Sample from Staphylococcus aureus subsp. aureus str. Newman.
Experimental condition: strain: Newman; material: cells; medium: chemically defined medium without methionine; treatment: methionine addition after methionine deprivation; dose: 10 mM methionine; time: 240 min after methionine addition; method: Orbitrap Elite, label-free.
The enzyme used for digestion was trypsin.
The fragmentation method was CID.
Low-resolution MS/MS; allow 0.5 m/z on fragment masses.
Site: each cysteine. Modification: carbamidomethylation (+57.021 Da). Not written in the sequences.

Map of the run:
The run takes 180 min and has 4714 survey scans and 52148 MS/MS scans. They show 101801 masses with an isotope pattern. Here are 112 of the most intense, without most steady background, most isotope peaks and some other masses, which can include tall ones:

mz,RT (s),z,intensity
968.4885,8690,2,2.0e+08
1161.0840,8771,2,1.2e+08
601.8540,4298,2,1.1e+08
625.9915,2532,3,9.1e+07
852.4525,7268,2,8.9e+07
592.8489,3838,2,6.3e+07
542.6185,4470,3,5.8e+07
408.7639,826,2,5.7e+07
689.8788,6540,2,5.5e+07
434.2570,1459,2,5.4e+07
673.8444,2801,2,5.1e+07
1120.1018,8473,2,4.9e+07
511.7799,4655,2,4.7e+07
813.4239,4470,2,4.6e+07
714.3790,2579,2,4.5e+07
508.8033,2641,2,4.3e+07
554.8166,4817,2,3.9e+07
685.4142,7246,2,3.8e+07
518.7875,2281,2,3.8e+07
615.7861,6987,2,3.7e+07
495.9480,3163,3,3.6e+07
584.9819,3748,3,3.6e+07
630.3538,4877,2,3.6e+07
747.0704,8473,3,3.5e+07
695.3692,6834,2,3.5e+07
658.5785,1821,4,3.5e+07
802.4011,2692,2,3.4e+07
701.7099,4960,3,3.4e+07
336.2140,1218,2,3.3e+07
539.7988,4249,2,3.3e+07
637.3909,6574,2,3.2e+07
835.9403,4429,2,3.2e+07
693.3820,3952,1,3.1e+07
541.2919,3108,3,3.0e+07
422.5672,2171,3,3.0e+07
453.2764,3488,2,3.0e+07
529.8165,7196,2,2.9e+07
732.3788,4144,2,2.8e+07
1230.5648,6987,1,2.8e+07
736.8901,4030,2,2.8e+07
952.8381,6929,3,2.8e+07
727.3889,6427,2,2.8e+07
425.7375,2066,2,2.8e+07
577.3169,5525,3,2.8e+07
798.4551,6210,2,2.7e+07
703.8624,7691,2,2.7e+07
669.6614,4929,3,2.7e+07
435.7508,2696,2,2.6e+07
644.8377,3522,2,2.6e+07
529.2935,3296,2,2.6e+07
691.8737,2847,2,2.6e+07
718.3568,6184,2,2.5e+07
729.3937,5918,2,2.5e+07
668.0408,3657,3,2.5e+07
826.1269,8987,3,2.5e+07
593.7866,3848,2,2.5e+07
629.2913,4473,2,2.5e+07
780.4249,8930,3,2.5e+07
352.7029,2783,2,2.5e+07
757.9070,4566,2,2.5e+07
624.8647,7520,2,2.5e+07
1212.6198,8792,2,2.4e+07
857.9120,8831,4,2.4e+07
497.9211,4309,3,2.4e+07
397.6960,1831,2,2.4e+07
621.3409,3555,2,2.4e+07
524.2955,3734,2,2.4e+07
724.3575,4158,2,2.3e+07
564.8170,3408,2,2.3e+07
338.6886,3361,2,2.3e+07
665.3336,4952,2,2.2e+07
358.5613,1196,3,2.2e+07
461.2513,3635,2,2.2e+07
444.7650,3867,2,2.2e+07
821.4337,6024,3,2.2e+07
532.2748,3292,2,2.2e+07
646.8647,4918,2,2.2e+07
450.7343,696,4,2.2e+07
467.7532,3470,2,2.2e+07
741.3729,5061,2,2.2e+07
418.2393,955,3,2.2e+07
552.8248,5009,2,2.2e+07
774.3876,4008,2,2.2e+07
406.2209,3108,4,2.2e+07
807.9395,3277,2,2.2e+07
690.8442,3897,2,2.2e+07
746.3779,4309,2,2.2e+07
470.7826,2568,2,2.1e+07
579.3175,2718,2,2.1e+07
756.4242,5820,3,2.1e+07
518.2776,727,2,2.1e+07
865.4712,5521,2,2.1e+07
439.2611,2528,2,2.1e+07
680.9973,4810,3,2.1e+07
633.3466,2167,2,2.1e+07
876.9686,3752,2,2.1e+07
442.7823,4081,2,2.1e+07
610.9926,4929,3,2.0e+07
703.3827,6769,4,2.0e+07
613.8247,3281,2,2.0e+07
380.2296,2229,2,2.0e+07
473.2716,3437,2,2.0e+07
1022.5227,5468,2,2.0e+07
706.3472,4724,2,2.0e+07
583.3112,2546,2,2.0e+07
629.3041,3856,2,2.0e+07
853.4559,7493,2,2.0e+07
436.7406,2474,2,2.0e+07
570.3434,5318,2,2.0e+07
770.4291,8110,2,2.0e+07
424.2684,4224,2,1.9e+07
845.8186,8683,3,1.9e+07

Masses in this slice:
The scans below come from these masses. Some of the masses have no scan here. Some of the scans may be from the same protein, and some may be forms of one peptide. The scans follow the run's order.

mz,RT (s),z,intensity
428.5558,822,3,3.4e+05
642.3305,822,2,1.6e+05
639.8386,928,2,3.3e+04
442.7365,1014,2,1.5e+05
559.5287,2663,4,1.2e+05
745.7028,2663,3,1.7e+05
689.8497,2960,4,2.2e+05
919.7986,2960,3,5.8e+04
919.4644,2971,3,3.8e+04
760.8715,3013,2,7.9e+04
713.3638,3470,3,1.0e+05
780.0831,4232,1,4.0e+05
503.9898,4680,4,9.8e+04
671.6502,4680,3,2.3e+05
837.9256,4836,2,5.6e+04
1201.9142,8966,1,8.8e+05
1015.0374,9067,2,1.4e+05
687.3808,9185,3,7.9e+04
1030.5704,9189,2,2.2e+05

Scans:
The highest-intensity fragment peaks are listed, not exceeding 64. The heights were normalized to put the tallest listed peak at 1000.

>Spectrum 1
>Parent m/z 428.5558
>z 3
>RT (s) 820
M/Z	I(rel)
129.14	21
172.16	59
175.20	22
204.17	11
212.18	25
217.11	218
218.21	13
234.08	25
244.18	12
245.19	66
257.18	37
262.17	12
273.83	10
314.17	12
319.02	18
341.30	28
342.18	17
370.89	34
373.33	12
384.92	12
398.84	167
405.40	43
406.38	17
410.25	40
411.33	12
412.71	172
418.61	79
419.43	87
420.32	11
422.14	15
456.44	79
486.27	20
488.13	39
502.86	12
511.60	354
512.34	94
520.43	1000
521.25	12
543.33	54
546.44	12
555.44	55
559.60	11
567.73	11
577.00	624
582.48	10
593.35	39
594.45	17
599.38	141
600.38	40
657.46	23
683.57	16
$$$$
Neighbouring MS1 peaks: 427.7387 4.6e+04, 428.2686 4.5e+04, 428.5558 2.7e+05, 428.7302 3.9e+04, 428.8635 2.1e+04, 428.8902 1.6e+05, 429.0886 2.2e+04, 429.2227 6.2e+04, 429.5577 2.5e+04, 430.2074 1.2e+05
Call: MIQDLHKQDR
Est. probability: 99%
From: Ribosome-binding factor A (rbfA, A6QGG9)
Explained peaks:
175.20 → y1+
398.84 → y6++
456.44 → y7++
520.43 → y8++
577.00 → y9++
245.19 → b2+
488.13 → b4+
555.44 → b9++
511.60 → y8-H2O++
217.11 → a2+

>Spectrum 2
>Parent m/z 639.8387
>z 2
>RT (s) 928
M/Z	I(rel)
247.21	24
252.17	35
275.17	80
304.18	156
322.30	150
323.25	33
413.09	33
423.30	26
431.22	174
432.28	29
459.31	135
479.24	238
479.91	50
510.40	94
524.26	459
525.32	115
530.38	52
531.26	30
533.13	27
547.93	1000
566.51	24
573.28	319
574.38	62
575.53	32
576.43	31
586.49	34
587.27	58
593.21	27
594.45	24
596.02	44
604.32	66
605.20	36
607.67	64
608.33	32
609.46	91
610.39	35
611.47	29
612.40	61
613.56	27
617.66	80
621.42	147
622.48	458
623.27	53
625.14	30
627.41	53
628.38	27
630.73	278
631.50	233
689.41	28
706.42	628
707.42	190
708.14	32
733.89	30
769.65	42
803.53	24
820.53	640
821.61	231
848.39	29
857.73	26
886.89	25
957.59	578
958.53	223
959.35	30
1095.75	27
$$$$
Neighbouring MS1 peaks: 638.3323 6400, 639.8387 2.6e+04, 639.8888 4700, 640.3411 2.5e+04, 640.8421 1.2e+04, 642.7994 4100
Call: ALHHNPVTFSR
Est. probability: 99%
From: phosphomevalonate kinase (mvaK2, A0A0H3K785)
Explained peaks:
510.40 → y4+
609.46 → y5+
706.42 → y6+
820.53 → y7+
957.59 → y8+
479.24 → y8++
547.93 → y9++
322.30 → b3+
459.31 → b4+
573.28 → b5+
769.65 → b7+
689.41 → y6-NH3+
803.53 → y7-NH3+
304.18 → b3-H2O+
431.22 → a4+
630.73 → precursor-H2O++
574.38 → b5+ iso1
610.39 → y5+ iso1
707.42 → y6+ iso1
821.61 → y7+ iso1
958.53 → y8+ iso1

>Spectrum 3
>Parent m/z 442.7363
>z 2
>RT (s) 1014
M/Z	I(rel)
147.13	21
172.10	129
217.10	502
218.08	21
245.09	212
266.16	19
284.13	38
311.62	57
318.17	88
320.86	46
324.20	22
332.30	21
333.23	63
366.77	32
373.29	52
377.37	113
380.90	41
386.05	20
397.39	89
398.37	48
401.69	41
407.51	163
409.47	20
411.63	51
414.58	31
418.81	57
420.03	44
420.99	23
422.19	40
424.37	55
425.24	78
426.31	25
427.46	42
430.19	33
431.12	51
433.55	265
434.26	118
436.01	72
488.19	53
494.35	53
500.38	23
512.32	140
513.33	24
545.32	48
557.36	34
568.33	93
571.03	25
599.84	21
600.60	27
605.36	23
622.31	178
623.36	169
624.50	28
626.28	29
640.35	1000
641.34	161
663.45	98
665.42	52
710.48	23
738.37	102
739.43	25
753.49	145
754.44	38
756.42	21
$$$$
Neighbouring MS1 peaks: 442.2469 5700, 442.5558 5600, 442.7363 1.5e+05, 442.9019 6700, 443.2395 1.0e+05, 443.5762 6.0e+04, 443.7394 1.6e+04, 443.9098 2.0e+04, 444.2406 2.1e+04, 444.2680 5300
Compared with scan 1, this peptide measures about 399.19 Da lighter. Recurring here: scan 1's b2+ and b4+. Moved by the same mass, divided by the ion's charge: scan 1's y9++ to 377.37 (y6++ here).
Call: MIQDLHK
Est. probability: 99%
From: Ribosome-binding factor A (rbfA, A6QGG9)
Explained peaks:
147.13 → y1+
284.13 → y2+
397.39 → y3+
512.32 → y4+
640.35 → y5+
753.49 → y6+
377.37 → y6++
245.09 → b2+
373.29 → b3+
488.19 → b4+
738.37 → b6+
266.16 → y2-H2O+
494.35 → y4-H2O+
622.31 → y5-H2O+
217.10 → a2+
433.55 → precursor-H2O++
513.33 → y4+ iso1
641.34 → y5+ iso1
739.43 → b6+ iso1
754.44 → y6+ iso1

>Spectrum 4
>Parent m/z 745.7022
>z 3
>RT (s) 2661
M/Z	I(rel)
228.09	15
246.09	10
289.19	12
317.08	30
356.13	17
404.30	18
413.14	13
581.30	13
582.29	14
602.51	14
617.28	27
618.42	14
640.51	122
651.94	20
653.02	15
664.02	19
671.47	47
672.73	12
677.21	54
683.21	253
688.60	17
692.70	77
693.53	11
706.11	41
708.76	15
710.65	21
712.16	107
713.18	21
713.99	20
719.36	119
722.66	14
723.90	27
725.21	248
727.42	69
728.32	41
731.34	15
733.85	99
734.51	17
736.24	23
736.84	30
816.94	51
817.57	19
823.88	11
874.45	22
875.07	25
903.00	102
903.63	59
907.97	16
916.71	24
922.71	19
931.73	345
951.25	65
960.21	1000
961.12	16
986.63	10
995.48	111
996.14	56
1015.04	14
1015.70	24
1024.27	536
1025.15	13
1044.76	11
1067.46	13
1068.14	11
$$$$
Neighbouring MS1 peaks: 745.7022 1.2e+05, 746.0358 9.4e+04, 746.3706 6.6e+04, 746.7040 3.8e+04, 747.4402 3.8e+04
Call: TSGAGGGDCGITIINKDVDKEK
Est. probability: 99%
From: phosphomevalonate kinase (mvaK2, A0A0H3K785)
Explained peaks:
651.94 → y11++
736.84 → y13++
816.94 → y14++
874.45 → y15++
903.00 → y16++
931.73 → y17++
960.21 → y18++
640.51 → y18+++
995.48 → y19++
1024.27 → y20++
683.21 → y20+++
712.16 → y21+++
317.08 → b4+
916.71 → b19++

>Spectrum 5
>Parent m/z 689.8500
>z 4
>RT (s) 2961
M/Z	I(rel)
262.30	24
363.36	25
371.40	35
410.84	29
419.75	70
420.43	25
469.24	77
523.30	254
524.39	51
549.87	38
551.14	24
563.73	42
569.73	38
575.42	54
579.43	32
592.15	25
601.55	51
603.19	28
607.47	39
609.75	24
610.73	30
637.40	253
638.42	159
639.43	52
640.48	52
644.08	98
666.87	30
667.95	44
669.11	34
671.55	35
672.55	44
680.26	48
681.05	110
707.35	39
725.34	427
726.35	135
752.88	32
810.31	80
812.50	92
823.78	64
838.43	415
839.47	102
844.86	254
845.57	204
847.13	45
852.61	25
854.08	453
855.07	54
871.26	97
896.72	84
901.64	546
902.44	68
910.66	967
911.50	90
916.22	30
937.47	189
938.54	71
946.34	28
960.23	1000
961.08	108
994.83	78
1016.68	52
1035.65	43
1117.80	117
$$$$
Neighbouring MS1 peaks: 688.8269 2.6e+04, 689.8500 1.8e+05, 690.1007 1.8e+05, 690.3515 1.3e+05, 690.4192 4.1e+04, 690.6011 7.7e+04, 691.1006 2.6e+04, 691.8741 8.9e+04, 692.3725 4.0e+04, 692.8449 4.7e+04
Call: ALHHNPVTFSRDEDSIVISDPHAAK
Est. probability: 99%
From: phosphomevalonate kinase (mvaK2, A0A0H3K785)
Explained peaks:
523.30 → y5+
725.34 → y7+
838.43 → y8+
419.75 → y8++
937.47 → y9+
469.24 → y9++
812.50 → y22+++
752.88 → b13++
810.31 → b14++
854.08 → b15++
910.66 → b16++
960.23 → b17++
1016.68 → b18++
1117.80 → b20++
844.86 → b15-H2O++
901.64 → b16-H2O++
524.39 → y5+ iso1
726.35 → y7+ iso1
839.47 → y8+ iso1
938.54 → y9+ iso1

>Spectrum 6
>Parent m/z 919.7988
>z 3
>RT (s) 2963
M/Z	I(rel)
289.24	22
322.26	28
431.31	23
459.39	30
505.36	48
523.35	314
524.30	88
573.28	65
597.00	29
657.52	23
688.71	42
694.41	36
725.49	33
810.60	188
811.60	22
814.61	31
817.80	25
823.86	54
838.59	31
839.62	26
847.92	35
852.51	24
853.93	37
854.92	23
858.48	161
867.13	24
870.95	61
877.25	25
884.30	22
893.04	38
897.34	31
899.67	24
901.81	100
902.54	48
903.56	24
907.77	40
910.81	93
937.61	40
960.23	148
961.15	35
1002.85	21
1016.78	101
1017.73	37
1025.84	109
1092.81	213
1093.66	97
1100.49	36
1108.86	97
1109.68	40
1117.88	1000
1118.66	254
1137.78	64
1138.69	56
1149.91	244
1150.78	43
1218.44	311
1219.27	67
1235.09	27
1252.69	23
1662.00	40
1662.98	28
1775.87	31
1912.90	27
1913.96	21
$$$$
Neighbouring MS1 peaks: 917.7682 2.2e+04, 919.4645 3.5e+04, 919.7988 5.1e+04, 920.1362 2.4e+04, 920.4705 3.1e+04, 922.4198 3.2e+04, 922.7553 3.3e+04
Call: ALHHNPVTFSRDEDSIVISDPHAAK isolated at M+1
Est. probability: 98%
From: phosphomevalonate kinase (mvaK2, A0A0H3K785)
Explained peaks:
289.24 → y3+
523.35 → y5+
725.49 → y7+
838.59 → y8+
937.61 → y9+
1137.78 → y11+
1252.69 → y12+
1092.81 → y20++
1149.91 → y21++
1218.44 → y22++
858.48 → y23+++
322.26 → b3+
459.39 → b4+
573.28 → b5+
688.71 → b12++
810.60 → b14++
853.93 → b15++
910.81 → b16++
960.23 → b17++
1016.78 → b18++
1117.88 → b20++
505.36 → y5-H2O+
901.81 → b16-H2O++
1108.86 → b20-H2O++
431.31 → a4+
524.30 → y5+ iso1
1138.69 → y11+ iso1

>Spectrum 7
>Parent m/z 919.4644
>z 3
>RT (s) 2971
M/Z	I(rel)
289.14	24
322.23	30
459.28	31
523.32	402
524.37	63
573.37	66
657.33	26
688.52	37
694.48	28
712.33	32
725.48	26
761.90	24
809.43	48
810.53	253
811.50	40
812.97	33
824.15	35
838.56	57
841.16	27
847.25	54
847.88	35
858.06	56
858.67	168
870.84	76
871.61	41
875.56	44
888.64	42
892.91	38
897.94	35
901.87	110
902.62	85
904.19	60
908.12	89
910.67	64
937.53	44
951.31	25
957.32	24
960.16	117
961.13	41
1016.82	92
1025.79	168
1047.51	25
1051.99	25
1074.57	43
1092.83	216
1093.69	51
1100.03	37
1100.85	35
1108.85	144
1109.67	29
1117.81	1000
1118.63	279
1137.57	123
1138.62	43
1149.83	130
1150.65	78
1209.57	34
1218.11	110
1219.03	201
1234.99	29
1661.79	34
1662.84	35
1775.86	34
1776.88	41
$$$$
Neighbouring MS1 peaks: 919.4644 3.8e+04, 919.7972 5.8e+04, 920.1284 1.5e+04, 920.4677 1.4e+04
The same neutral mass as scan 5, at another charge and at about the same time. Recurring here: that scan's b16++, b17++, b18++, b20++, y5+, y7+, y8+ and y9+.
Call: ALHHNPVTFSRDEDSIVISDPHAAK
Est. probability: 90%
From: phosphomevalonate kinase (mvaK2, A0A0H3K785)
Explained peaks:
289.14 → y3+
523.32 → y5+
725.48 → y7+
838.56 → y8+
937.53 → y9+
1137.57 → y11+
1092.83 → y20++
1149.83 → y21++
1218.11 → y22++
322.23 → b3+
459.28 → b4+
573.37 → b5+
688.52 → b12++
810.53 → b14++
910.67 → b16++
960.16 → b17++
1016.82 → b18++
1117.81 → b20++
1108.85 → b20-H2O++
901.87 → b16-H2O++ or b16-NH3++
524.37 → y5+ iso1
1138.62 → y11+ iso1

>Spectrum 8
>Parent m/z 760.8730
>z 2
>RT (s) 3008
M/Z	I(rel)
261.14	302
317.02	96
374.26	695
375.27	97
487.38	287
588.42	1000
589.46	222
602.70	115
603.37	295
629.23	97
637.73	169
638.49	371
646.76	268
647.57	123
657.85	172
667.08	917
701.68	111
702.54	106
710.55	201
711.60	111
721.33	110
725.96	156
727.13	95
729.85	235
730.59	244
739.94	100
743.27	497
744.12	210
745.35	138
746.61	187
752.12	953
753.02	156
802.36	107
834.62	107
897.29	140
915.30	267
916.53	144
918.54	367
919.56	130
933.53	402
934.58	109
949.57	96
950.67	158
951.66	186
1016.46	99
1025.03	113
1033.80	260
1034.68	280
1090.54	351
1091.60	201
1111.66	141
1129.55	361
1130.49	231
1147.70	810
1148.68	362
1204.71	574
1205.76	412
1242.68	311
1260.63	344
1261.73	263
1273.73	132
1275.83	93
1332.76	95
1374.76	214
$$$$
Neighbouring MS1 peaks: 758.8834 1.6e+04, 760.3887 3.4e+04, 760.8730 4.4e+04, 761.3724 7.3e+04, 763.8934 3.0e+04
Relative to scan 4, this peptide measures about 714.35 Da lighter. Recurring here: that scan's b4+. Shifted by that mass, divided by the ion's charge: scan 4's y19++ to 638.49 (y13++ here), y20++ to 667.08 (y14++ here).
Call: TSGAGGGDCGITIINK
Est. probability: 99%
From: phosphomevalonate kinase (mvaK2, A0A0H3K785)
Explained peaks:
261.14 → y2+
487.38 → y4+
588.42 → y5+
701.68 → y6+
918.54 → y8+
1033.80 → y9+
1090.54 → y10+
1147.70 → y11+
1204.71 → y12+
1275.83 → y13+
638.49 → y13++
1332.76 → y14+
667.08 → y14++
710.55 → y15++
317.02 → b4+
603.37 → b8+
933.53 → b11+
1034.68 → b12+
1260.63 → b14+
1374.76 → b15+
802.36 → b10-H2O+
1016.46 → b12-H2O+
1129.55 → b13-H2O+
1242.68 → b14-H2O+
374.26 → b5+ or y3+
752.12 → precursor-H2O++
589.46 → y5+ iso1
919.56 → y8+ iso1
934.58 → b11+ iso1
1091.60 → y10+ iso1
1130.49 → b13-H2O+ iso1
1148.68 → y11+ iso1
1205.76 → y12+ iso1
1261.73 → b14+ iso1

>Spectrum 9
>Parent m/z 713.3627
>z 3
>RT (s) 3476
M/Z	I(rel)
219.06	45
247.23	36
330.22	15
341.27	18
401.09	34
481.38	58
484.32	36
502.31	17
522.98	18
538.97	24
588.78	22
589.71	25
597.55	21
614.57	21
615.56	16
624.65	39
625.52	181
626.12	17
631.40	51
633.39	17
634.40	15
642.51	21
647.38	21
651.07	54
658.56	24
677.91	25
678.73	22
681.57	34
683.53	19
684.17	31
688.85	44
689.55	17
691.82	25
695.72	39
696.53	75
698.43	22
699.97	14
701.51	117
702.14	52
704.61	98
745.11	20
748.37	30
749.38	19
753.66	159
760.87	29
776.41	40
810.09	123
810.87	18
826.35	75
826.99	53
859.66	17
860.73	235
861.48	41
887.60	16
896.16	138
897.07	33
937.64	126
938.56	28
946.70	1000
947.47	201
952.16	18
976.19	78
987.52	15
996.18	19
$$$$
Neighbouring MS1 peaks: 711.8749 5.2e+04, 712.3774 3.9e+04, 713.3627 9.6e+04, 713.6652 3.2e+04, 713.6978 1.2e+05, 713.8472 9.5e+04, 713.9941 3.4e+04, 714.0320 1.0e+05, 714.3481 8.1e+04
Call: FVTATIEEADQYKGTIHSK
Est. probability: 99%
From: phosphomevalonate kinase (mvaK2, A0A0H3K785)
Explained peaks:
484.32 → y4+
642.51 → y6+
588.78 → y10++
688.85 → y12++
753.66 → y13++
810.09 → y14++
860.73 → y15++
896.16 → y16++
946.70 → y17++
247.23 → b2+
937.64 → y17-H2O++
219.06 → a2+
625.52 → y17-H2O+++ or y6-NH3+

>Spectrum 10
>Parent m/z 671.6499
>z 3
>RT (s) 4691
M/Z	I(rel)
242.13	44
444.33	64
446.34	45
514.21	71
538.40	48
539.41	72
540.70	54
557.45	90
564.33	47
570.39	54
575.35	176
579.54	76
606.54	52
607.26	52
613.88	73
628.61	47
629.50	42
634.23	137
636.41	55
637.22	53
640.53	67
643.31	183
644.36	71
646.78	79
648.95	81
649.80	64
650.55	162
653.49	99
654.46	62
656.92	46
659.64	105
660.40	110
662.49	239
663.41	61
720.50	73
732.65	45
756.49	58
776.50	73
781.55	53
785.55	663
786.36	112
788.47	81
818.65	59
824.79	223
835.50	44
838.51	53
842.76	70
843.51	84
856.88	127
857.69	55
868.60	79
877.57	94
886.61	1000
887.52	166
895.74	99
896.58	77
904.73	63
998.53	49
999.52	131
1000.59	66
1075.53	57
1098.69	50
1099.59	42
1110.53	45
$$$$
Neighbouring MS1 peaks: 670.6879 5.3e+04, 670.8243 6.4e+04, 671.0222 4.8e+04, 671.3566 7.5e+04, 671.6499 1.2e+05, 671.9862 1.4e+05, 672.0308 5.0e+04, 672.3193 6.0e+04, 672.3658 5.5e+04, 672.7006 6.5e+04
Call: LKSDPSFYGDFLEDSHR
Est. probability: 99%
From: phosphomevalonate kinase (mvaK2, A0A0H3K785)
Explained peaks:
514.21 → y4+
643.31 → y5+
756.49 → y6+
1075.53 → y9+
538.40 → y9++
785.55 → y13++
886.61 → y15++
634.23 → y16+++
242.13 → b2+
444.33 → b4+
1110.53 → b10+
877.57 → y15-H2O++
644.36 → y5+ iso1

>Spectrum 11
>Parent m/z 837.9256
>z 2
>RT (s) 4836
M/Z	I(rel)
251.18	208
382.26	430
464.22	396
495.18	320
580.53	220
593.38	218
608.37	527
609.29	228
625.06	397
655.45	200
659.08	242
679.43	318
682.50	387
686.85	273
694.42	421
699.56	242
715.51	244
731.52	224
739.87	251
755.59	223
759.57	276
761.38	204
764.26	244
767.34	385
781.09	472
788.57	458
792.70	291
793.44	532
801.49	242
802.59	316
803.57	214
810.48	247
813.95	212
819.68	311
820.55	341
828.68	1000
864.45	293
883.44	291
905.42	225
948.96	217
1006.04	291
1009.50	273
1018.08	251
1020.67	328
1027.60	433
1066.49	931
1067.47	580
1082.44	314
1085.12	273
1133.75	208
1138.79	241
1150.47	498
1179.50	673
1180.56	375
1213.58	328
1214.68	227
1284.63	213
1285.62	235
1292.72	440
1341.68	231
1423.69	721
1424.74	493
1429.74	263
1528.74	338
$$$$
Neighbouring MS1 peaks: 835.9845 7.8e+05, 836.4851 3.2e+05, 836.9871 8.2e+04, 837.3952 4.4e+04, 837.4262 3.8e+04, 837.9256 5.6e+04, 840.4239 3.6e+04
Call: LYIAGEYAVTEPGYK isolated at M+1
Est. probability: 99%
From: phosphomevalonate kinase (mvaK2, A0A0H3K785)
Explained peaks:
464.22 → y4+
593.38 → y5+
694.42 → y6+
793.44 → y7+
864.45 → y8+
1027.60 → y9+
1213.58 → y11+
1284.63 → y12+
699.56 → y13++
781.09 → y14++
810.48 → b7+
1009.50 → y9-H2O+
828.68 → precursor-H2O++
1214.68 → y11+ iso1

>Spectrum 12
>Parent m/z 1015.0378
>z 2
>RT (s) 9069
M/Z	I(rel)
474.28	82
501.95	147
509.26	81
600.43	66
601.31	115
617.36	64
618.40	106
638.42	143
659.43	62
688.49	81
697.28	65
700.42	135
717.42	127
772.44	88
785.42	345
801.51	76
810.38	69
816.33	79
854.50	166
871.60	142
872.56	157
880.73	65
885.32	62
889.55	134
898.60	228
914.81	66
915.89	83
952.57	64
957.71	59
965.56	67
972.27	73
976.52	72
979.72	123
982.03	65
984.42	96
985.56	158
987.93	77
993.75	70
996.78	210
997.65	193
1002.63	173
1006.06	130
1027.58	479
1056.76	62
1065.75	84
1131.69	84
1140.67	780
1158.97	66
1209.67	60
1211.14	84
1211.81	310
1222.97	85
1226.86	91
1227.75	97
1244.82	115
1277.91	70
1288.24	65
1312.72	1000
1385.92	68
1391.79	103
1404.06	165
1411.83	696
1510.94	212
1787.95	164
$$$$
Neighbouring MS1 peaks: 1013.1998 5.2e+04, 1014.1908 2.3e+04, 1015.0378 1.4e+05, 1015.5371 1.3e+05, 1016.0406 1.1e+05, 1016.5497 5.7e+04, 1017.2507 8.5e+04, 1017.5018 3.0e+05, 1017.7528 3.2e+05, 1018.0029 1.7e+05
Call: QLNYVVTAIEIFEQYAK
Est. probability: 99%
From: phosphomevalonate kinase (mvaK2, A0A0H3K785)
Explained peaks:
509.26 → y4+
638.42 → y5+
785.42 → y6+
898.60 → y7+
1027.58 → y8+
1140.67 → y9+
1211.81 → y10+
1312.72 → y11+
1411.83 → y12+
1510.94 → y13+
1787.95 → y15+
618.40 → b5+
717.42 → b6+
889.55 → b8+
1002.63 → b9+
1131.69 → b10+
1244.82 → b11+
1391.79 → b12+
600.43 → b5-H2O+
601.31 → b5-NH3+
700.42 → b6-NH3+
801.51 → b7-NH3+
871.60 → b8-H2O+
872.56 → b8-NH3+
985.56 → b9-NH3+
1227.75 → b11-NH3+
1006.06 → precursor-H2O++

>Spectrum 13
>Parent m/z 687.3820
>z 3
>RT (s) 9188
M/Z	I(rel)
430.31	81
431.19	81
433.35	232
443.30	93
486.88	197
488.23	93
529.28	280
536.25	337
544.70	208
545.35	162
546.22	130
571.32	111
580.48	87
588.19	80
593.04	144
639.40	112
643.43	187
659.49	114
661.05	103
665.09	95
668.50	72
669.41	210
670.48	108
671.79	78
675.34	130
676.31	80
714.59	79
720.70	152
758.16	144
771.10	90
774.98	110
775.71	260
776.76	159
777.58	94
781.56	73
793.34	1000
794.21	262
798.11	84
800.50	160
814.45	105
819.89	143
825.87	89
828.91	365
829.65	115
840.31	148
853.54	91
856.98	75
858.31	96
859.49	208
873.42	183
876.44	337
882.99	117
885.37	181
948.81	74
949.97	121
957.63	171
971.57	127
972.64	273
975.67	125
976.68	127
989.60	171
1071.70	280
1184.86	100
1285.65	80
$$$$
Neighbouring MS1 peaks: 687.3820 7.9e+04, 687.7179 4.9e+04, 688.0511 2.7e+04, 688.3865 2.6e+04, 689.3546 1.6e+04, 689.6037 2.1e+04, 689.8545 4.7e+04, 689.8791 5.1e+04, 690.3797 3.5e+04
Call: (+26.02)-VGFITITDVVLTNDLSQAK
Est. probability: 85%
From: Ribosome-binding factor A (rbfA, A6QGG9)
Explained peaks:
433.35 → y4+
876.44 → y8+
989.60 → y9+
443.30 → b4+
873.42 → b8+
972.64 → b9+
1071.70 → b10+
536.25 → b10++
1184.86 → b11+
593.04 → b11++
758.16 → b14++
814.45 → b15++
858.31 → b16++
957.63 → b18++
859.49 → y8-NH3+
856.98 → y16-H2O++
639.40 → b6-H2O+
948.81 → b18-H2O++
1285.65 → b12+ or y12-NH3+

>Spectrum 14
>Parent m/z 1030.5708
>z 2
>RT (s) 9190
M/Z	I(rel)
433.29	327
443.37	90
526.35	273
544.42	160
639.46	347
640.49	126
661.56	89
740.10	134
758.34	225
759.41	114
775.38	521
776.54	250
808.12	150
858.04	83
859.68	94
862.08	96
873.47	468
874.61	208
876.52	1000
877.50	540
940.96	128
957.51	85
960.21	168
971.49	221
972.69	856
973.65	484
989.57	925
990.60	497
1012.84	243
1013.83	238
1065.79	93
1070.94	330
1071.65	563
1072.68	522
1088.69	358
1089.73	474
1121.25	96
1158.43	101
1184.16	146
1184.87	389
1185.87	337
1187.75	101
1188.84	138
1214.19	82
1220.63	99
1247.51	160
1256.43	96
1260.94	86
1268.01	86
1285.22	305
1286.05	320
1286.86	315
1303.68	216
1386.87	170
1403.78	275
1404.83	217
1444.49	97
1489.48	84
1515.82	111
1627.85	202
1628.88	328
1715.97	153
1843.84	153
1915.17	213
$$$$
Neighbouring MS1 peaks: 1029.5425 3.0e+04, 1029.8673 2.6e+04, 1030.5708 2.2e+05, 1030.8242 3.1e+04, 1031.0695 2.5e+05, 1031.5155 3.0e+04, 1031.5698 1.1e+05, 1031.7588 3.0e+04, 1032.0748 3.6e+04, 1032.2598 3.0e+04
The same neutral mass as scan 13, at another charge and at about the same time. The peaks in common include scan 13's b4+, b8+, b9+, b10+, b11+, y4+, y8+ and y9+.
Call: (+26.02)-VGFITITDVVLTNDLSQAK
Est. probability: 90%
From: Ribosome-binding factor A (rbfA, A6QGG9)
Explained peaks:
433.29 → y4+
661.56 → y6+
775.38 → y7+
876.52 → y8+
989.57 → y9+
1088.69 → y10+
1187.75 → y11+
1403.78 → y13+
443.37 → b4+
544.42 → b5+
873.47 → b8+
972.69 → b9+
1071.65 → b10+
1184.87 → b11+
1627.85 → b15+
971.49 → y9-H2O+
526.35 → b5-H2O+
639.46 → b6-H2O+
758.34 → b7+ or y7-NH3+
640.49 → b6-H2O+ iso1
776.54 → y7+ iso1
874.61 → b8+ iso1
877.50 → y8+ iso1
973.65 → b9+ iso1
990.60 → y9+ iso1
1185.87 → b11+ iso1
1404.83 → y13+ iso1

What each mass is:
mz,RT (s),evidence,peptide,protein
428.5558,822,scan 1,MIQDLHKQDR,rbfA
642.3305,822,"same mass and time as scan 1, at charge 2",MIQDLHKQDR,rbfA
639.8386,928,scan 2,ALHHNPVTFSR,mvaK2
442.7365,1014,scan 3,MIQDLHK,rbfA
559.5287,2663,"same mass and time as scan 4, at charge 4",TSGAGGGDCGITIINKDVDKEK,mvaK2
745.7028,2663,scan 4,TSGAGGGDCGITIINKDVDKEK,mvaK2
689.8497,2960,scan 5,ALHHNPVTFSRDEDSIVISDPHAAK,mvaK2
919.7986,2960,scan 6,ALHHNPVTFSRDEDSIVISDPHAAK isolated at M+1,mvaK2
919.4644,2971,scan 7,ALHHNPVTFSRDEDSIVISDPHAAK,mvaK2
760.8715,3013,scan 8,TSGAGGGDCGITIINK,mvaK2
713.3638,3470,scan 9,FVTATIEEADQYKGTIHSK,mvaK2
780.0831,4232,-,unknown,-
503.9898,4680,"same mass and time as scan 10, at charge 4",LKSDPSFYGDFLEDSHR,mvaK2
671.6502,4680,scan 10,LKSDPSFYGDFLEDSHR,mvaK2
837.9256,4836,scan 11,LYIAGEYAVTEPGYK isolated at M+1,mvaK2
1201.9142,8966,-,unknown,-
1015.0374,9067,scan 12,QLNYVVTAIEIFEQYAK,mvaK2
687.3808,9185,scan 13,(+26.02)-VGFITITDVVLTNDLSQAK,rbfA
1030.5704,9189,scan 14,(+26.02)-VGFITITDVVLTNDLSQAK,rbfA

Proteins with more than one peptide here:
- Scans 1, 3, 13 and 14: 3 peptides of Ribosome-binding factor A (rbfA, A6QGG9). These scans cover residues 30-48 and 107-116 of its 116 residues.
- Scans 2, 4, 5, 6, 7, 8, 9, 10, 11 and 12: 8 peptides of phosphomevalonate kinase (mvaK2, A0A0H3K785). These scans cover residues 10-24, 33-93, 240-256 and 316-337 of its 358 residues.